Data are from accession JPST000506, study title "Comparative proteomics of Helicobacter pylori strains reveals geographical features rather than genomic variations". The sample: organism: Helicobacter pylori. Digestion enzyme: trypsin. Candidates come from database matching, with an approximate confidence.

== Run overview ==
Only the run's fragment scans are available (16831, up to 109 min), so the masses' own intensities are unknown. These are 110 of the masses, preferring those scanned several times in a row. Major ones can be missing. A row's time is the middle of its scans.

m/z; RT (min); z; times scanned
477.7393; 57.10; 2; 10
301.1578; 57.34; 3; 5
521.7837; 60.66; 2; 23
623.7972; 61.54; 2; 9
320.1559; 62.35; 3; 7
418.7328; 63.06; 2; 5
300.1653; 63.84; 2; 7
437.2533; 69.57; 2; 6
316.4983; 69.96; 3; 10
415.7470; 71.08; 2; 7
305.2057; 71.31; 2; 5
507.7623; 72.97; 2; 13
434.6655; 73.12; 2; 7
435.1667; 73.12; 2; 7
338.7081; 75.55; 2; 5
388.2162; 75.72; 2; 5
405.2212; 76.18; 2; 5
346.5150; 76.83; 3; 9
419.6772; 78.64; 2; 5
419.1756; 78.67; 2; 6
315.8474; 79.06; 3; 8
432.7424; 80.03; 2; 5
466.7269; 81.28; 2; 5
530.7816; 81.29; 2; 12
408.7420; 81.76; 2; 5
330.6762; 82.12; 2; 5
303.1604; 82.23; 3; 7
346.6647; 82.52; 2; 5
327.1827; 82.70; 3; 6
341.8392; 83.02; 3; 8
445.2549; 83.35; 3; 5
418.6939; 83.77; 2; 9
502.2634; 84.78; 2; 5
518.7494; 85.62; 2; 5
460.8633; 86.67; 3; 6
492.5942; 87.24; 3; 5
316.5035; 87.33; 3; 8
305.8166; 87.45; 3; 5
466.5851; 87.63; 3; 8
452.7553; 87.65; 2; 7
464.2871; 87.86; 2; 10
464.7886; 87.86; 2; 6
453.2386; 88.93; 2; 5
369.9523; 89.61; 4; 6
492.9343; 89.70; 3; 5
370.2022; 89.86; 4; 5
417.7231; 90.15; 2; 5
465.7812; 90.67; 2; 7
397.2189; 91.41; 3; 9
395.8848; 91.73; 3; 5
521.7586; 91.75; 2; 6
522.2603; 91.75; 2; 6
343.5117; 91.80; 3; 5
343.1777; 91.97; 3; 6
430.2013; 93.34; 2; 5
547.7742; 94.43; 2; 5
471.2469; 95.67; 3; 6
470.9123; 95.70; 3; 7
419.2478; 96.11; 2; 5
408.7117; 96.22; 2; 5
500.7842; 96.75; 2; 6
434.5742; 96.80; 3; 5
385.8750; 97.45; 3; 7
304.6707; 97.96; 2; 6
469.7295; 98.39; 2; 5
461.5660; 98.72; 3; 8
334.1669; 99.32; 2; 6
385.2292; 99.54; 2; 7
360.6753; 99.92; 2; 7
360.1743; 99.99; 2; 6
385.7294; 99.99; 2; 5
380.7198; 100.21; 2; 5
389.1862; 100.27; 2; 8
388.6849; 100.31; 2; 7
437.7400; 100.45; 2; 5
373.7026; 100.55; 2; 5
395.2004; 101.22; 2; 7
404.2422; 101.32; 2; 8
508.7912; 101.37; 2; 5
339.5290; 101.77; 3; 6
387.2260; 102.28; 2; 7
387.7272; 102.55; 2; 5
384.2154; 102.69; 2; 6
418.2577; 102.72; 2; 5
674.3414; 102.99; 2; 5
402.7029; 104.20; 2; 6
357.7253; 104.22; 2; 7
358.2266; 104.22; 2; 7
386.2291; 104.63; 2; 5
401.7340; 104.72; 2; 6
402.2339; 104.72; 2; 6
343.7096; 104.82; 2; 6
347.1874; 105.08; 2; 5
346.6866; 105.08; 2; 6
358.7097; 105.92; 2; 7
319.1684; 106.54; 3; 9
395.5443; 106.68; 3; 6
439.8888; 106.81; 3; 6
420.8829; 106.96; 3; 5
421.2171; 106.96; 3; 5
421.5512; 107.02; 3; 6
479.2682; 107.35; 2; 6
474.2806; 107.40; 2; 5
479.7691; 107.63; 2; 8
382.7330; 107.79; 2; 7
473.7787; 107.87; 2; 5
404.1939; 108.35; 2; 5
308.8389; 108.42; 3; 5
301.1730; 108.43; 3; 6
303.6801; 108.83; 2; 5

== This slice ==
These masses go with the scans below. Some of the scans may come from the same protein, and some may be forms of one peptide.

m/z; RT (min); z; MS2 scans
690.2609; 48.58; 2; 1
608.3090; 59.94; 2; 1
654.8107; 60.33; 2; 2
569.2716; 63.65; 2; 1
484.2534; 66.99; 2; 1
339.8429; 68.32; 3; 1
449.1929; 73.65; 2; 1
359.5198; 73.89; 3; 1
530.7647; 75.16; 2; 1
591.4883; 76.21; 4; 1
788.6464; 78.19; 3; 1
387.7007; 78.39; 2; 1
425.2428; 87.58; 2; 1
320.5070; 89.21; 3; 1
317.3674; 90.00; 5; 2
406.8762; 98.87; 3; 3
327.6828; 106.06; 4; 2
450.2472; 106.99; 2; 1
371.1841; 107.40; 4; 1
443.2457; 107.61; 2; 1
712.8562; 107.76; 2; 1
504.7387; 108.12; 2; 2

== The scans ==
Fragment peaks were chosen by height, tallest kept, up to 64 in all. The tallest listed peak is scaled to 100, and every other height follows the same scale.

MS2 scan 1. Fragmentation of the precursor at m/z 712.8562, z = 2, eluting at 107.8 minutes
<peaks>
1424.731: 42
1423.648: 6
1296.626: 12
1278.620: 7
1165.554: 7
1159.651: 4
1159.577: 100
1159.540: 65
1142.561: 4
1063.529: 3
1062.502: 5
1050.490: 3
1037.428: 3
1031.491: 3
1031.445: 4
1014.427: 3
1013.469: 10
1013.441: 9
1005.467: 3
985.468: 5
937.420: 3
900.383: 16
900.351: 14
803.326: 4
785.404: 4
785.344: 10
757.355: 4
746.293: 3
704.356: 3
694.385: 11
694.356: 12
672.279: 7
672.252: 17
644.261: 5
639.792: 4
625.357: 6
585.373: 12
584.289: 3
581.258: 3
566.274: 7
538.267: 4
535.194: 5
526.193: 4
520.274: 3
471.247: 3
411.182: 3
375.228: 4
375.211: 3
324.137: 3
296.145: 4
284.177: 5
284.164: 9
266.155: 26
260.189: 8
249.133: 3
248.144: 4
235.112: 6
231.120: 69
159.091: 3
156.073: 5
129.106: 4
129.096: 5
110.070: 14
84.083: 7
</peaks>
Peptide: KHPGGYC[Carbamidomethyl]HIDLK, probability 99%
From: Peptide methionine sulfoxide reductase MsrA/MsrB (msrAB, Q9ZMK8)
Ions assigned:
375.228 → y3 +DLK
625.357 → y5 +HI
785.404 → y6 +C[Carbamidomethyl]
1005.467 → y8 +GY
1062.502 → y9 +G
1159.540 → y10 +P
1296.626 → y11 +H
937.420 → b8
1050.490 → b9 +I
1278.620 → b11 +DL
249.133 → b2-NH3
704.356 → prec-NH3++
411.182 → C[Carbamidomethyl]HI internal
110.070 → imm. H

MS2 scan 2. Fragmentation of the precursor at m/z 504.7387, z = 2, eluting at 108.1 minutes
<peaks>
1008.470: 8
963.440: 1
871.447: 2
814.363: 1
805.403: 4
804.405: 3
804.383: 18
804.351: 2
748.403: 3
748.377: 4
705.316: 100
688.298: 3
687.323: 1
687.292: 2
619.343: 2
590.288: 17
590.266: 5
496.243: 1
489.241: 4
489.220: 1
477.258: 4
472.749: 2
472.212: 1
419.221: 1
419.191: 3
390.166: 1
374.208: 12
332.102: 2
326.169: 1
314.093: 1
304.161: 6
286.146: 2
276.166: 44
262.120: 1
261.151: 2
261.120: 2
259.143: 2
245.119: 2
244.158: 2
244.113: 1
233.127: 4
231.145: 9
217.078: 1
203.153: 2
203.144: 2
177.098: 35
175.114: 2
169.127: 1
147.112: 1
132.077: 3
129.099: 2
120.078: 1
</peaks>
Peptide: [Carbamidomethyl]-FVDTDAQR, probability 85%; something unlisted, probability 15%
From: a variant or close relative of Trigger factor (tig, P56420)
Ions assigned:
489.241 → y4
590.288 → y5 +T
705.316 → y6 +D
804.383 → y7 +V
304.161 → b2 +[Carbamidomethyl]-FV
419.191 → b3 +D
472.212 → y4-NH3
688.298 → b6-H2O
1008.470 → prec

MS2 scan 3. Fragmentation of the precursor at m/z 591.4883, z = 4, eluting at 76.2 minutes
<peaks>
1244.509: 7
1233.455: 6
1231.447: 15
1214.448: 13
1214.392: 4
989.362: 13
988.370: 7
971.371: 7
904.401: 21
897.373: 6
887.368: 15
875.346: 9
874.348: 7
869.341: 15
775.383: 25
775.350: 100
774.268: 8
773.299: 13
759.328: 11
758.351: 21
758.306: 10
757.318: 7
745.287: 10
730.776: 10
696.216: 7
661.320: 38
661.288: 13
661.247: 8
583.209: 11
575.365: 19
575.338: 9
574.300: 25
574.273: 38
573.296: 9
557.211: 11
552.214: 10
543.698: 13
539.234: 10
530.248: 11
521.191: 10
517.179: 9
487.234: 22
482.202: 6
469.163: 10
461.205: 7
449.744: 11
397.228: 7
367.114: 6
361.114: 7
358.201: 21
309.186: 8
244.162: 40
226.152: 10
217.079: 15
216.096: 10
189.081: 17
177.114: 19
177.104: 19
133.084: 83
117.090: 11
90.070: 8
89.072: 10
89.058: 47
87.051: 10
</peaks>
Peptide: TDNNHYENNENNENSSENPK, probability 99%
From: Ribonuclease J (rnj, A0A7K1P1Y9)
Ions assigned:
244.162 → y2 +PK
358.201 → y3 +N
574.273 → y5 +SE
661.320 → y6 +S
775.350 → y7 +N
904.401 → y8 +E
217.079 → b2 +TD
745.287 → b6
874.348 → b7 +E
988.370 → b8 +N
1231.447 → b10 +NE
226.152 → y2-H2O
887.368 → y8-NH3
1244.509 → y11-NH3
1214.448 → b10-NH3
521.191 → YENN internal

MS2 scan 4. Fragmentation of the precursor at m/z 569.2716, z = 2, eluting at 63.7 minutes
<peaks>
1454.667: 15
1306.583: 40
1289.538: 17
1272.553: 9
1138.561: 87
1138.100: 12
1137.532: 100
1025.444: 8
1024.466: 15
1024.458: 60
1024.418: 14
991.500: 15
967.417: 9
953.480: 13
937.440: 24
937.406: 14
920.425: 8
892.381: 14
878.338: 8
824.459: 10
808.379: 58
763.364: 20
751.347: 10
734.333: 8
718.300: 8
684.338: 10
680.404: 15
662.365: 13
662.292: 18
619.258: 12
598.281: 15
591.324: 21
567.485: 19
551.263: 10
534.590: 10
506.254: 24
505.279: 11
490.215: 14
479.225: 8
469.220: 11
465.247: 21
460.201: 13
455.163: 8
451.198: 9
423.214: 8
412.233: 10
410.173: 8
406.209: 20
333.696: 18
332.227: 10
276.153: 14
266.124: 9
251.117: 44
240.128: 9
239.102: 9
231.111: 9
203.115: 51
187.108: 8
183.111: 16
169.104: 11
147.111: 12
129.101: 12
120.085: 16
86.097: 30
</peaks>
Peptide: ISEGC[Carbamidomethyl]K[Carbamidomethyl]C[Carbamidomethyl]VK, probability 90%
From: Co-chaperonin GroES (groES, P0A0R3)
Ions assigned:
147.111 → y1 +K
406.209 → y3 +C[Carbamidomethyl]V
591.324 → y4 +K[Carbamidomethyl]
751.347 → y5 +C[Carbamidomethyl]
808.379 → y6 +G
937.440 → y7 +E
469.220 → y7++
1024.458 → y8 +S
892.381 → b7
129.101 → y1-H2O
734.333 → y5-NH3
183.111 → b2-H2O
1137.532 → prec
86.097 → imm. L/I

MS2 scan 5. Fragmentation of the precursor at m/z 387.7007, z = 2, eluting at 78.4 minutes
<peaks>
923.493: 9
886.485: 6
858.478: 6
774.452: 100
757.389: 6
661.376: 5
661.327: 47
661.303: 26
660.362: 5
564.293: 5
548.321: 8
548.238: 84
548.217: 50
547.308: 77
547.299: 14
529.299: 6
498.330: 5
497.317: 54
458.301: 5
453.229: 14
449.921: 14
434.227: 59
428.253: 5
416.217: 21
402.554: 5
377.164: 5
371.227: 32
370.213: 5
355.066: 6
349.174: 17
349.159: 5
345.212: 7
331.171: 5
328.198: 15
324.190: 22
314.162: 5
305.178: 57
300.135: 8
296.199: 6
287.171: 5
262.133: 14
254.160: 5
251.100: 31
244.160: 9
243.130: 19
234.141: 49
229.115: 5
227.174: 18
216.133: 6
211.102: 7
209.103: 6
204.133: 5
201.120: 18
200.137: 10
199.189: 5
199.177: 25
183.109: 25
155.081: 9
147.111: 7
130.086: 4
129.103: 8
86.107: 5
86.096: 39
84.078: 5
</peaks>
Peptide: ILGNDDK, probability 25%; something unlisted, probability 75%
From: DNA topoisomerase 1 (topA, P55991), if the peptide is right
Ions assigned:
147.111 → y1 +K
262.133 → y2 +D
377.164 → y3 +D
548.238 → y5 +GN
661.327 → y6 +L
227.174 → b2 +IL
129.103 → y1-H2O
130.086 → y1-NH3
199.177 → a2
86.096 → imm. L/I

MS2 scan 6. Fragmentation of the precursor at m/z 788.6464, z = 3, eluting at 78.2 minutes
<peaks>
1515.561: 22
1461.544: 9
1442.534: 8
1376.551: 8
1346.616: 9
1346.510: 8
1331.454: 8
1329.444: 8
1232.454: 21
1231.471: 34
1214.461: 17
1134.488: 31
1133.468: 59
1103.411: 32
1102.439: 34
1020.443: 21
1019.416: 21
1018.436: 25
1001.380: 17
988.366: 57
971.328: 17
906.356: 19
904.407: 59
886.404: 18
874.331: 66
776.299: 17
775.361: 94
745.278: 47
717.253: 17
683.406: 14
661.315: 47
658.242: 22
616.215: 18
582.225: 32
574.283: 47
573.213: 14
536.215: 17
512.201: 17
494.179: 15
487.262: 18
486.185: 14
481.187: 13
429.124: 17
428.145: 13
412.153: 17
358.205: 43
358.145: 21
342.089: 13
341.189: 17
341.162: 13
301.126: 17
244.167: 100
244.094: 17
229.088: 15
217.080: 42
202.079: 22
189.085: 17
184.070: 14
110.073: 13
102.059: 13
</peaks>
Peptide: TDNNHYENNENN[Deamidated]ENSSENPK, probability 45%; TDNNHYENNEN[Deamidated]NENSSENPK, probability 30%; TDNNHYENN[Deamidated]ENNENSSENPK, probability 15%; TDNNHYENNENNENSSENPK selected as M+1, probability 10%
From: Ribonuclease J (rnj, A0A7K1P1Y9)
Ions assigned for the leading candidate:
244.167 → y2 +PK
358.205 → y3 +N
574.283 → y5 +SE
661.315 → y6 +S
775.361 → y7 +N
904.407 → y8 +E
1019.416 → y9 +N[Deamidated]
1133.468 → y10 +N
1376.551 → y12 +NE
217.080 → b2 +TD
582.225 → b5 +NNH
745.278 → b6 +Y
874.331 → b7 +E
988.366 → b8 +N
1102.439 → b9 +N
1231.471 → b10 +E
886.404 → y8-H2O
428.145 → b4-NH3
486.185 → b8-NH3++
1442.534 → b12-H2O
189.085 → a2
244.094 → EN internal
110.073 → imm. H

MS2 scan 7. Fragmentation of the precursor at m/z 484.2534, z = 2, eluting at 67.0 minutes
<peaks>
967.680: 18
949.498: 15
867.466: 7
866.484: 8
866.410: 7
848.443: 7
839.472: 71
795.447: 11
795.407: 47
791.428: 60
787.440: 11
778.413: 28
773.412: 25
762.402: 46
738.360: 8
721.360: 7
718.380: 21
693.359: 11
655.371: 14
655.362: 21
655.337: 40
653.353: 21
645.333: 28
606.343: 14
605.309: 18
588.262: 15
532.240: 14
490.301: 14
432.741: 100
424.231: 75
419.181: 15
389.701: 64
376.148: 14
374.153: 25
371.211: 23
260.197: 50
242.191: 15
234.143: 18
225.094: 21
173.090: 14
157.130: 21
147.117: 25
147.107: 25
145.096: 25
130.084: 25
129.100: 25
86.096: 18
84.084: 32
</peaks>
Peptide: no peptide assigned

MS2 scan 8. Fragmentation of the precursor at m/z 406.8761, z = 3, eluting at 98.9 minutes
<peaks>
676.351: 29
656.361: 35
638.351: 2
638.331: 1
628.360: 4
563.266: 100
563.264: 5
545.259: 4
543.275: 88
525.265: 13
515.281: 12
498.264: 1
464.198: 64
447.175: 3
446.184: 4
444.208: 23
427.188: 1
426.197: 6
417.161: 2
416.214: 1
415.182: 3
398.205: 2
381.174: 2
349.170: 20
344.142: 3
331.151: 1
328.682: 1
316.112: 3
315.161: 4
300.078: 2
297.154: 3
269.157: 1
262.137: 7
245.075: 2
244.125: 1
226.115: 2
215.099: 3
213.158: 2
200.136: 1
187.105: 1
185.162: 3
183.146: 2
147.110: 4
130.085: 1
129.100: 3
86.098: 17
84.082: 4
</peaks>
Peptide: KADEVIVDSDK, probability 99%
From: a variant or close relative of Peptide methionine sulfoxide reductase MsrA/MsrB (msrAB, Q9ZMK8)
Ions assigned:
147.110 → y1 +K
262.137 → y2 +D
349.170 → y3 +S
464.198 → y4 +D
563.266 → y5 +V
676.351 → y6 +I
200.136 → b2 +KA
315.161 → b3 +D
444.208 → b4 +E
543.275 → b5 +V
656.361 → b6 +I
328.682 → b6++
129.100 → y1-H2O
130.085 → y1-NH3
244.125 → y2-H2O
446.184 → y4-H2O
447.175 → y4-NH3
545.259 → y5-H2O
297.154 → b3-H2O
426.197 → b4-H2O
427.188 → b4-NH3
525.265 → b5-H2O
638.351 → b6-H2O
416.214 → a4
515.281 → a5
628.360 → a6
185.162 → VI-CO internal
213.158 → VI internal
245.075 → DE internal
316.112 → ADE internal
344.142 → DEV internal
415.182 → ADEV internal
417.161 → VDSD internal
86.098 → imm. L/I

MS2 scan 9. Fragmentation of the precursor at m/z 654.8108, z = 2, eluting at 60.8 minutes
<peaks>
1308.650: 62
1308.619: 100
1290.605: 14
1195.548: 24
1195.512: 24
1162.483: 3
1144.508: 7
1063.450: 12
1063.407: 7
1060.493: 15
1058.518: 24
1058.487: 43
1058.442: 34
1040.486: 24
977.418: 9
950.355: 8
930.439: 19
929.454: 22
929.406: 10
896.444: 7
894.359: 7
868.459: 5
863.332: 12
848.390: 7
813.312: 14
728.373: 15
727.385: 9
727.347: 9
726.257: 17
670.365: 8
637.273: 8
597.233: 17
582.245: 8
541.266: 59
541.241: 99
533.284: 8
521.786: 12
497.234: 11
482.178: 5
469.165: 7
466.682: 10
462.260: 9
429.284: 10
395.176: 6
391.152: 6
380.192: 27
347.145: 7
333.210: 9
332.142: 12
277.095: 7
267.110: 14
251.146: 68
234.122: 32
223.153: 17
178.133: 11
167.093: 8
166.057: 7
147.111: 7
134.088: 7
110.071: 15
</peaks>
Peptide: LHESDH[Carbamidomethyl]AESVK, probability 85%; something unlisted, probability 15%
From: Peptide methionine sulfoxide reductase MsrA/MsrB (msrAB, Q9ZMK8)
Ions assigned:
147.111 → y1 +K
333.210 → y3 +SV
462.260 → y4 +E
533.284 → y5 +A
727.385 → y6 +H[Carbamidomethyl]
1058.487 → y9 +ESD
1195.548 → y10 +H
251.146 → b2 +LH
380.192 → b3 +E
582.245 → b5 +SD
1063.450 → b9
1144.508 → b10-H2O
223.153 → a2
1308.619 → prec
469.165 → HESD internal
110.071 → imm. H

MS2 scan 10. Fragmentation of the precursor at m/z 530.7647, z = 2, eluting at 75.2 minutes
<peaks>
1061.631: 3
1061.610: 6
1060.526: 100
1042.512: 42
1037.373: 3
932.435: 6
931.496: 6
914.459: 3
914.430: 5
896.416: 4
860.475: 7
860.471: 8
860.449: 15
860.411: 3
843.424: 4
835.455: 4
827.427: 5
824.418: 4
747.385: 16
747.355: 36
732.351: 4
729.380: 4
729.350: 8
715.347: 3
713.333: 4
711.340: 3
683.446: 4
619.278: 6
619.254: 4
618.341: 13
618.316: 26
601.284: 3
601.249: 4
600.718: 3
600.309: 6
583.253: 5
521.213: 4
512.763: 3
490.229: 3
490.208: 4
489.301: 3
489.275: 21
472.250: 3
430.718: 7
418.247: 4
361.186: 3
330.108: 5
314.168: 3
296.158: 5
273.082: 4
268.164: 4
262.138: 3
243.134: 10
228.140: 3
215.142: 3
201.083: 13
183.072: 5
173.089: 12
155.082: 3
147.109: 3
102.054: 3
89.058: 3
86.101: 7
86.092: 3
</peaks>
Peptide: EALEEARN[Deamidated]K, probability 98%
From: DNA topoisomerase 1 (topA, P55991)
Ions assigned:
262.138 → y2 +N[Deamidated]K
418.247 → y3 +R
489.275 → y4 +A
618.316 → y5 +E
747.355 → y6 +E
860.449 → y7 +L
430.718 → y7++
931.496 → y8 +A
201.083 → b2 +EA
314.168 → b3 +L
914.430 → b8
472.250 → y4-NH3
600.309 → y5-H2O
601.284 → y5-NH3
729.350 → y6-H2O
843.424 → y7-NH3
914.459 → y8-NH3
183.072 → b2-H2O
296.158 → b3-H2O
896.416 → b8-H2O
102.054 → a1
173.089 → a2
1060.526 → prec

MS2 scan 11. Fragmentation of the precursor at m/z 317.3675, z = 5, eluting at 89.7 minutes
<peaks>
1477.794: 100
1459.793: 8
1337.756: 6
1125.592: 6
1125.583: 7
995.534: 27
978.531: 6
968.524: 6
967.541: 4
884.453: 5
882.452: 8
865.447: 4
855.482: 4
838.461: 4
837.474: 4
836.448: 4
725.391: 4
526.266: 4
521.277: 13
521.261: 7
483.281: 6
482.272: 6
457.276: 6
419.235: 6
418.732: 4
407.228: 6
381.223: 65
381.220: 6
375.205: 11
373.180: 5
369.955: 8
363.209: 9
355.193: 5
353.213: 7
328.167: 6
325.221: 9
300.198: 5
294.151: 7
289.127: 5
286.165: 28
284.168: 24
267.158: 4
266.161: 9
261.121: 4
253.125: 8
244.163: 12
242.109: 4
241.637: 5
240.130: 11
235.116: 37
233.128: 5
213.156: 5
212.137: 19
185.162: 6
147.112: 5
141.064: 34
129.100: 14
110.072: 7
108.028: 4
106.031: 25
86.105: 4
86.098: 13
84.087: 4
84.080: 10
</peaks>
Peptide: EPKQDGARM[Oxidation]AVVHK selected as M+1, probability 50%; something unlisted, probability 50%
From: a variant or close relative of Zinc protease PqqE (pqqE, O25656), if the peptide is right
Ions assigned:
147.112 → y1 +K
284.168 → y2 +H
286.165 → y7+++
355.193 → b3 +EPK
882.452 → b8
129.100 → y1-H2O
266.161 → y2-H2O
233.128 → b4-H2O++
84.080 → imm. K-NH3
110.072 → imm. H

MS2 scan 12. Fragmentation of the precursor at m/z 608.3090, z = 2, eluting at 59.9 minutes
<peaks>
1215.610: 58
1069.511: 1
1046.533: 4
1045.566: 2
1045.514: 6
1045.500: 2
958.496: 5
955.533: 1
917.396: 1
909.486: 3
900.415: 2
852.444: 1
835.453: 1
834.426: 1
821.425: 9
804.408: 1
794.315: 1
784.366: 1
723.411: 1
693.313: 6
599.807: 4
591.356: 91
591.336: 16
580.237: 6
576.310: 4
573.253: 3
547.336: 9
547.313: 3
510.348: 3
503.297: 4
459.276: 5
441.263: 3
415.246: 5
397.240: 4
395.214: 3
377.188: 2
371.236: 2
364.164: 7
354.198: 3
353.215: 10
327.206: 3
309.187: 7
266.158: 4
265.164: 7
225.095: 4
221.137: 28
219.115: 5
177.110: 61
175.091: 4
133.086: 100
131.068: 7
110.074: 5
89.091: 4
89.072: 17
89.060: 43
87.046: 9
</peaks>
Peptide: AVSHKISEGC[Carbamidomethyl]K, probability 90%
From: Co-chaperonin GroES (groES, P0A0R3)
Ions assigned:
364.164 → y3 +GC[Carbamidomethyl]K
580.237 → y5 +SE
693.313 → y6 +I
821.425 → y7 +K
958.496 → y8 +H
1045.514 → y9 +S
723.411 → b7
852.444 → b8 +E
909.486 → b9 +G
1069.511 → b10 +C[Carbamidomethyl]
804.408 → y7-NH3
377.188 → b4-H2O
599.807 → prec-NH3++
1215.610 → prec

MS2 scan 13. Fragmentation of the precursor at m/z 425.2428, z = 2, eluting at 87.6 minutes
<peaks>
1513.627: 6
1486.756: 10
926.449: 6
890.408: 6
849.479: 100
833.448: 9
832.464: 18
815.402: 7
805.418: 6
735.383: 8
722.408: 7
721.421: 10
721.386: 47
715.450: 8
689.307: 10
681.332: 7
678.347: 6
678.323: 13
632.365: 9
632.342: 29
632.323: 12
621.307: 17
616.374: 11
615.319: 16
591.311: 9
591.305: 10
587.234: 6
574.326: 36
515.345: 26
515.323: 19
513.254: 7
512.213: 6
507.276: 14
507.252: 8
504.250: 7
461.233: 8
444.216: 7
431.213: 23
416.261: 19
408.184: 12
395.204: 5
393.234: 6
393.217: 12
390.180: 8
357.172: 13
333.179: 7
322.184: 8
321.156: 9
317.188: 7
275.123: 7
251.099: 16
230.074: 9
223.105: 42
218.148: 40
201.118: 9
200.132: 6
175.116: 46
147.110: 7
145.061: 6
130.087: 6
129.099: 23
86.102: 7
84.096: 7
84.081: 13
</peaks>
Peptide: KFLQDAK, probability 99%
From: Purine nucleoside phosphorylase DeoD-type (deoD, P56463)
Ions assigned:
147.110 → y1 +K
218.148 → y2 +A
333.179 → y3 +D
461.233 → y4 +Q
574.326 → y5 +L
721.386 → y6 +F
632.342 → b5
130.087 → y1-NH3
444.216 → y4-NH3
615.319 → b5-NH3
849.479 → prec
84.081 → imm. K-NH3

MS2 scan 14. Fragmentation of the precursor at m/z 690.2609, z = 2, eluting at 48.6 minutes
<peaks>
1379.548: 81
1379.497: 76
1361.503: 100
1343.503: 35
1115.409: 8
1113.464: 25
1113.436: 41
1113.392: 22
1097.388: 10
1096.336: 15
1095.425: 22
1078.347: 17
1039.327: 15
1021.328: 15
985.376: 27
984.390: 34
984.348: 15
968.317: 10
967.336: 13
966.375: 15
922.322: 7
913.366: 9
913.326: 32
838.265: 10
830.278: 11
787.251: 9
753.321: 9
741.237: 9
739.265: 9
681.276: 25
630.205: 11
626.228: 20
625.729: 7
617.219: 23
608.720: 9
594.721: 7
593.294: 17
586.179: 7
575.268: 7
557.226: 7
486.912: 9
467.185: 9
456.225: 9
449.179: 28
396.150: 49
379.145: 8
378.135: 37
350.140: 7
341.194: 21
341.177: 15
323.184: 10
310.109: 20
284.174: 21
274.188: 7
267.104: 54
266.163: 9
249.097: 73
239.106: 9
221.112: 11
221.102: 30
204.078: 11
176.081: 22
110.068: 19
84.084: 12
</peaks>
Peptide: EHEAC[Carbamidomethyl]C[Carbamidomethyl]HDH[Carbamidomethyl]K, probability 75%; something unlisted, probability 25%
From: Co-chaperonin GroES (groES, P0A0R3), if the peptide is right
Ions assigned:
341.194 → y2 +H[Carbamidomethyl]K
456.225 → y3 +D
753.321 → y5 +C[Carbamidomethyl]H
913.326 → y6 +C[Carbamidomethyl]
984.390 → y7 +A
1113.436 → y8 +E
267.104 → b2 +EH
396.150 → b3 +E
467.185 → b4 +A
787.251 → b6 +C[Carbamidomethyl]C[Carbamidomethyl]
1039.327 → b8 +HD
617.219 → b9++ +H[Carbamidomethyl]
323.184 → y2-H2O
575.268 → y4-H2O
966.375 → y7-H2O
967.336 → y7-NH3
1095.425 → y8-H2O
249.097 → b2-H2O
378.135 → b3-H2O
449.179 → b4-H2O
1021.328 → b8-H2O

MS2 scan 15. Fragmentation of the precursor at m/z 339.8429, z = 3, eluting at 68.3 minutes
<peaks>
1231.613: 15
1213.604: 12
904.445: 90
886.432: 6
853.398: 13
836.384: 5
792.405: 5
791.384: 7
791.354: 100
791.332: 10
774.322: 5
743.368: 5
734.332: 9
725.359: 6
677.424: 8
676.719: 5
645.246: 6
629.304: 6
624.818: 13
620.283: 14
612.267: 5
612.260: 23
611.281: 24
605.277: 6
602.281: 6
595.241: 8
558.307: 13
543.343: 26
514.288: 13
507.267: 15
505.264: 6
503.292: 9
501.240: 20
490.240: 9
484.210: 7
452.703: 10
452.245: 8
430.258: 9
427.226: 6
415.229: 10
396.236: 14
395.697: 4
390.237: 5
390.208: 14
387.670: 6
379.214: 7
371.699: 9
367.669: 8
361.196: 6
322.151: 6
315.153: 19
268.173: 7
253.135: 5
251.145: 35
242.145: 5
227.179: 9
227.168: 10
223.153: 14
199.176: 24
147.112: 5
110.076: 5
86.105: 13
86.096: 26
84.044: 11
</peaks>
Peptide: ILGNDDKDK, probability 99%
From: DNA topoisomerase 1 (topA, P55991)
Ions assigned:
147.112 → y1 +K
390.237 → y3 +KD
505.264 → y4 +D
253.135 → y4++
620.283 → y5 +D
734.332 → y6 +N
367.669 → y6++
791.354 → y7 +G
904.445 → y8 +L
227.179 → b2 +IL
602.281 → y5-H2O
774.322 → y7-NH3
387.670 → y7-NH3++
886.432 → y8-H2O
853.398 → b8-H2O
86.096 → imm. L/I

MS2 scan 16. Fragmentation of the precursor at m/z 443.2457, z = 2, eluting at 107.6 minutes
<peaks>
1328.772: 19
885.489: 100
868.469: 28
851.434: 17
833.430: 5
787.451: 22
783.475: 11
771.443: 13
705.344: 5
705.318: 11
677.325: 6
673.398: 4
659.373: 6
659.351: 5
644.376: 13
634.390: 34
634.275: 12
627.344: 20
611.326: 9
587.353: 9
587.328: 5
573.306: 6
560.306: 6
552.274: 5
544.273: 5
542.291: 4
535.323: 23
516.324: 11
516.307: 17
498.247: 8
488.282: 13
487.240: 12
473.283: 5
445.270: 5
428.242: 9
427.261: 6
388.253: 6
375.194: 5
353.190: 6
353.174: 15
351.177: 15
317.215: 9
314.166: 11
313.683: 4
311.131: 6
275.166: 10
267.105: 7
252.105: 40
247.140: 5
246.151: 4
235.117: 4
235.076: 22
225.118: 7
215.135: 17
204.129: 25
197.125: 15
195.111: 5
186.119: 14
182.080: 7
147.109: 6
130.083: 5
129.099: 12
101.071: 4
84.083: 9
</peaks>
Peptide: NHVFLAGK, probability 99%
From: Diaminopimelate epimerase (dapF, A0ABD4B6E4)
Ions assigned:
388.253 → y4
535.323 → y5 +F
634.390 → y6 +V
771.443 → y7 +H
252.105 → b2 +NH
351.177 → b3 +V
498.247 → b4 +F
611.326 → b5 +L
186.119 → y4-NH3++
885.489 → prec

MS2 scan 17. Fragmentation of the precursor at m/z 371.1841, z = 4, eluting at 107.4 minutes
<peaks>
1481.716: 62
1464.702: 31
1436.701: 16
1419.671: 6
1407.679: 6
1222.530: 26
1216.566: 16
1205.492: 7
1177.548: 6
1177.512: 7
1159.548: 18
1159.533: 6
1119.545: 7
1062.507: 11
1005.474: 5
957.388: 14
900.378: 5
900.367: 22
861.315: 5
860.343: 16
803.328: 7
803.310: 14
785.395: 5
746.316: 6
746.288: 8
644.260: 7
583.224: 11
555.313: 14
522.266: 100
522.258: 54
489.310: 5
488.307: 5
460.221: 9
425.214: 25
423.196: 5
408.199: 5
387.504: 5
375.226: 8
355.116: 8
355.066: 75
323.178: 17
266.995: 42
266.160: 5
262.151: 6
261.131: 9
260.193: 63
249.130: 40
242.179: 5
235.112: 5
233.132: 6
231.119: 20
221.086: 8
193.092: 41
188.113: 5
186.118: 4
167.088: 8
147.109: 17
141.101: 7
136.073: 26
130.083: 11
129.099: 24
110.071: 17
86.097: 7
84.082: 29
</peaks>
Against scan 1, the neutral mass is about 57.01 Da heavier. Recurring here: scan 1's y3, y6, y8, y9 and y10.
Peptide: [Carbamidomethyl]-KHPGGYC[Carbamidomethyl]HIDLK, probability 60%; K[Carbamidomethyl]HPGGYC[Carbamidomethyl]HIDLK, probability 5%; KH[Carbamidomethyl]PGGYC[Carbamidomethyl]HIDLK, probability 5%; something unlisted, probability 30%
From: Peptide methionine sulfoxide reductase MsrA/MsrB (msrAB, Q9ZMK8), if the peptide is right
Ions assigned for the leading candidate:
260.193 → y2 +LK
375.226 → y3 +D
188.113 → y3++
488.307 → y4 +I
785.395 → y6 +C[Carbamidomethyl]H
1005.474 → y8 +GY
1062.507 → y9 +G
1159.548 → y10 +P
323.178 → b2 +[Carbamidomethyl]-KH
1222.530 → b10
460.221 → b4-NH3
1205.492 → b10-NH3
1481.716 → prec
86.097 → imm. L/I
110.071 → imm. H
136.073 → imm. Y

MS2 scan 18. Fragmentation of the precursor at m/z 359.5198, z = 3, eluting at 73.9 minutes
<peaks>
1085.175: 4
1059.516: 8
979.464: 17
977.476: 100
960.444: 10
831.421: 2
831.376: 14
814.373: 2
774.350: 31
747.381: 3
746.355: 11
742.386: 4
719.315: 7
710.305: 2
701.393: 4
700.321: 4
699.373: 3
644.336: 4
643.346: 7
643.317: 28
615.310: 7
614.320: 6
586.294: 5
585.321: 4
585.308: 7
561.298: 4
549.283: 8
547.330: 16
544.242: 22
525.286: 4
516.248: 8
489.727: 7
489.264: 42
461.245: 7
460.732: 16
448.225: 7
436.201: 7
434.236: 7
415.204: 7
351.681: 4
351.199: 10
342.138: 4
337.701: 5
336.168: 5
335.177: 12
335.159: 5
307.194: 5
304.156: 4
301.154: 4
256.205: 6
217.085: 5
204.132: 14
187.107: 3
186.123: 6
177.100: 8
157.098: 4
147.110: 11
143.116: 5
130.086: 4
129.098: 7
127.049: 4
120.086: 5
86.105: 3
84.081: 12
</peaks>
Peptide: VGSRNEVMGK, probability 99%
From: a variant or close relative of Zinc protease PqqE (pqqE, O25656)
Ions assigned:
204.132 → y2 +GK
335.177 → y3 +M
434.236 → y4 +V
460.732 → y8++
977.476 → y9 +G
157.098 → b2 +VG
643.317 → b6
742.386 → b7 +V
130.086 → y1-NH3
186.123 → y2-H2O
187.107 → y2-NH3
960.444 → y9-NH3
415.204 → GSRN internal
84.081 → imm. K-NH3

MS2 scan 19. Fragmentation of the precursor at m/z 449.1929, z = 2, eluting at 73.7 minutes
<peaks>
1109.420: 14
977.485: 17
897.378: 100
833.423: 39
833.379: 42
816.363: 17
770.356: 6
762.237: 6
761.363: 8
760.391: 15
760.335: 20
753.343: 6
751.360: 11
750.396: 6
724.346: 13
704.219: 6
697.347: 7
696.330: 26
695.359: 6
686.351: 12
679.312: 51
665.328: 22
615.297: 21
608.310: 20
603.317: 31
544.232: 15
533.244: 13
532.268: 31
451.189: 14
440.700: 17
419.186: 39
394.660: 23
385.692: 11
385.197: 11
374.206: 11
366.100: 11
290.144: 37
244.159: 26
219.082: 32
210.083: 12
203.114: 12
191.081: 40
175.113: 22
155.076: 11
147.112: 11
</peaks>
Peptide: M[Oxidation]AM[Oxidation]IEDR, probability 98%
From: Trigger factor (tig, P56420)
Ions assigned:
290.144 → y2 +DR
419.186 → y3 +E
532.268 → y4 +I
679.312 → y5 +M[Oxidation]
219.082 → b2 +M[Oxidation]A
897.378 → prec

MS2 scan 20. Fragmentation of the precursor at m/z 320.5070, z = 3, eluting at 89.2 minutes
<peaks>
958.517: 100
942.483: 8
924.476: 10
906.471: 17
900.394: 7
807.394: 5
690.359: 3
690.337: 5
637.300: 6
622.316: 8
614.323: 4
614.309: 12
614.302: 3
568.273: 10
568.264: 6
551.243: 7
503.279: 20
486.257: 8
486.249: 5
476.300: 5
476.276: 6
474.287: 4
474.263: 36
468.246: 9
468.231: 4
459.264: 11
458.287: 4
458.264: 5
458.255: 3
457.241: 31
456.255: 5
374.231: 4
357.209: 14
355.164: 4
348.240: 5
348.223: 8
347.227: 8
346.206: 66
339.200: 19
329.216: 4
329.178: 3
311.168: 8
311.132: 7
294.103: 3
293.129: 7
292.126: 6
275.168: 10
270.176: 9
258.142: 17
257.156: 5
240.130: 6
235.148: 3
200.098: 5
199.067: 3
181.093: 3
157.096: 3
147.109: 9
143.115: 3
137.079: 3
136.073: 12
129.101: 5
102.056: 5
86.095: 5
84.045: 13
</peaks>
Peptide: VGLSEQAQK, probability 99%
From: a variant or close relative of Cytochrome C (CV728_08190, A0A518YH51)
Ions assigned:
147.109 → y1 +K
275.168 → y2 +Q
346.206 → y3 +A
474.263 → y4 +Q
690.337 → y6 +SE
157.096 → b2 +VG
270.176 → b3 +L
357.209 → b4 +S
486.257 → b5 +E
614.309 → b6 +Q
258.142 → y2-NH3
329.178 → y3-NH3
456.255 → y4-H2O
457.241 → y4-NH3
339.200 → b4-H2O
468.246 → b5-H2O
129.101 → a2
329.216 → a4
458.255 → a5
84.045 → imm. E-H2O
86.095 → imm. L/I
102.056 → imm. E

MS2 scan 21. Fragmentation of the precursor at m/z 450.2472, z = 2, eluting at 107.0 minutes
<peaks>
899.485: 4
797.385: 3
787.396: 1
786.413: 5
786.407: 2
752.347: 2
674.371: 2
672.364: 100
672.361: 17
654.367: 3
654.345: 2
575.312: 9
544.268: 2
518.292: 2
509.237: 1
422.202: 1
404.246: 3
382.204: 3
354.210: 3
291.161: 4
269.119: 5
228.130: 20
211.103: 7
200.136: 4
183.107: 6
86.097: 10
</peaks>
Peptide: INPGNIGSK, probability 99%
From: 4-hydroxy-3-methylbut-2-en-1-yl diphosphate synthase (flavodoxin) (ispG, Q9ZLL0)
Ions assigned:
291.161 → y3 +GSK
404.246 → y4 +I
518.292 → y5 +N
575.312 → y6 +G
672.364 → y7 +P
786.413 → y8 +N
382.204 → b4
654.367 → y7-H2O
200.136 → a2
354.210 → a4
899.485 → prec
86.097 → imm. L/I

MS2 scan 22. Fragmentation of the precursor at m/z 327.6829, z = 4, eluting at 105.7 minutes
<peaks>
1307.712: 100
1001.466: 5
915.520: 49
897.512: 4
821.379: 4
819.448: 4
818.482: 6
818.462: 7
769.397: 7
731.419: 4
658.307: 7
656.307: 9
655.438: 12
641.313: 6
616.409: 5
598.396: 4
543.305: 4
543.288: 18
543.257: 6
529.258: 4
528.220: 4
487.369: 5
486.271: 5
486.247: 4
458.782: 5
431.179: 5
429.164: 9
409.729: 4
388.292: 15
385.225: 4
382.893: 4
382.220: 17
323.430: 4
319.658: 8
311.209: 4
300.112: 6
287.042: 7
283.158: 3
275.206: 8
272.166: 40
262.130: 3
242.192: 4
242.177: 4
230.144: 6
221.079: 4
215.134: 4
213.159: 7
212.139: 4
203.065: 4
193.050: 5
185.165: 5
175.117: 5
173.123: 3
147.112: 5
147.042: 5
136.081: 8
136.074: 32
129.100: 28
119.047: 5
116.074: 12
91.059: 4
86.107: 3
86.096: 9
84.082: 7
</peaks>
Peptide: YTKPSDEVLKK, probability 99%
From: Peptide methionine sulfoxide reductase MsrA/MsrB (msrAB, Q9ZMK8)
Ions assigned:
147.112 → y1 +K
275.206 → y2 +K
388.292 → y3 +L
487.369 → y4 +V
616.409 → y5 +E
731.419 → y6 +D
818.462 → y7 +S
409.729 → y7++
915.520 → y8 +P
382.220 → y10+++ +TK
821.379 → b7
598.396 → y5-H2O
897.512 → y8-H2O
323.430 → prec-NH3++++
1307.712 → prec
429.164 → PSDE internal
431.179 → SDEV internal
641.313 → PSDEVL internal
84.082 → imm. K-NH3
86.096 → imm. L/I
136.074 → imm. Y

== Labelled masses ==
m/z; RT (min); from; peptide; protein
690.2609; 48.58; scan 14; EHEAC[Carbamidomethyl]C[Carbamidomethyl]HDH[Carbamidomethyl]K (uncertain); groES, if the peptide is right
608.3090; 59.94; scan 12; AVSHKISEGC[Carbamidomethyl]K; groES
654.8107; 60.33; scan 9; LHESDH[Carbamidomethyl]AESVK; msrAB
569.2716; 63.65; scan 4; ISEGC[Carbamidomethyl]K[Carbamidomethyl]C[Carbamidomethyl]VK; groES
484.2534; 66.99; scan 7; no label; -
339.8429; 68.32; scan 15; ILGNDDKDK; topA
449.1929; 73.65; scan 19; M[Oxidation]AM[Oxidation]IEDR; tig
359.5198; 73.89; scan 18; VGSRNEVMGK; a variant or close relative of pqqE
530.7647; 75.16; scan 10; EALEEARN[Deamidated]K; topA
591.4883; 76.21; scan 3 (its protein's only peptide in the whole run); TDNNHYENNENNENSSENPK; rnj (rests on one peptide)
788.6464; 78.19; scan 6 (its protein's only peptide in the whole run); TDNNHYENNENN[Deamidated]ENSSENPK (modification uncertain); rnj (rests on one peptide)
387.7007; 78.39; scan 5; ILGNDDK (only a guess); topA, if the peptide is right
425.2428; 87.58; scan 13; KFLQDAK; deoD
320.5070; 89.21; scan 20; VGLSEQAQK; a variant or close relative of Cytochrome C (A0A518YH51)
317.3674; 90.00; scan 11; EPKQDGARM[Oxidation]AVVHK selected as M+1 (only a guess); a variant or close relative of pqqE, if the peptide is right
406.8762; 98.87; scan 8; KADEVIVDSDK; a variant or close relative of msrAB
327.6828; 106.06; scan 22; YTKPSDEVLKK; msrAB
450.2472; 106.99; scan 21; INPGNIGSK; ispG
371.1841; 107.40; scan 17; [Carbamidomethyl]-KHPGGYC[Carbamidomethyl]HIDLK (uncertain); msrAB, if the peptide is right
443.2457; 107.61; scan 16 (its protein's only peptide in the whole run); NHVFLAGK; dapF (rests on one peptide)
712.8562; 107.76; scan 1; KHPGGYC[Carbamidomethyl]HIDLK; msrAB
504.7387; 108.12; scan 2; [Carbamidomethyl]-FVDTDAQR; a variant or close relative of tig

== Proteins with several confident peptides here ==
- Scans 1, 8, 9 and 22: 4 peptides of Peptide methionine sulfoxide reductase MsrA/MsrB (msrAB, Q9ZMK8) or of its close relatives. Scan 17 may belong here too.
- Scans 2 and 19: 2 peptides of Trigger factor (tig, P56420) or of its close relatives.
- Scans 4 and 12: 2 peptides of Co-chaperonin GroES (groES, P0A0R3). These scans cover residues 42-55 of its 118 residues. Scan 14 may belong here too.
- Scans 10 and 15: 2 peptides of DNA topoisomerase 1 (topA, P55991). These scans cover residues 308-316 and 417-425 of its 736 residues. Scan 5 may belong here too.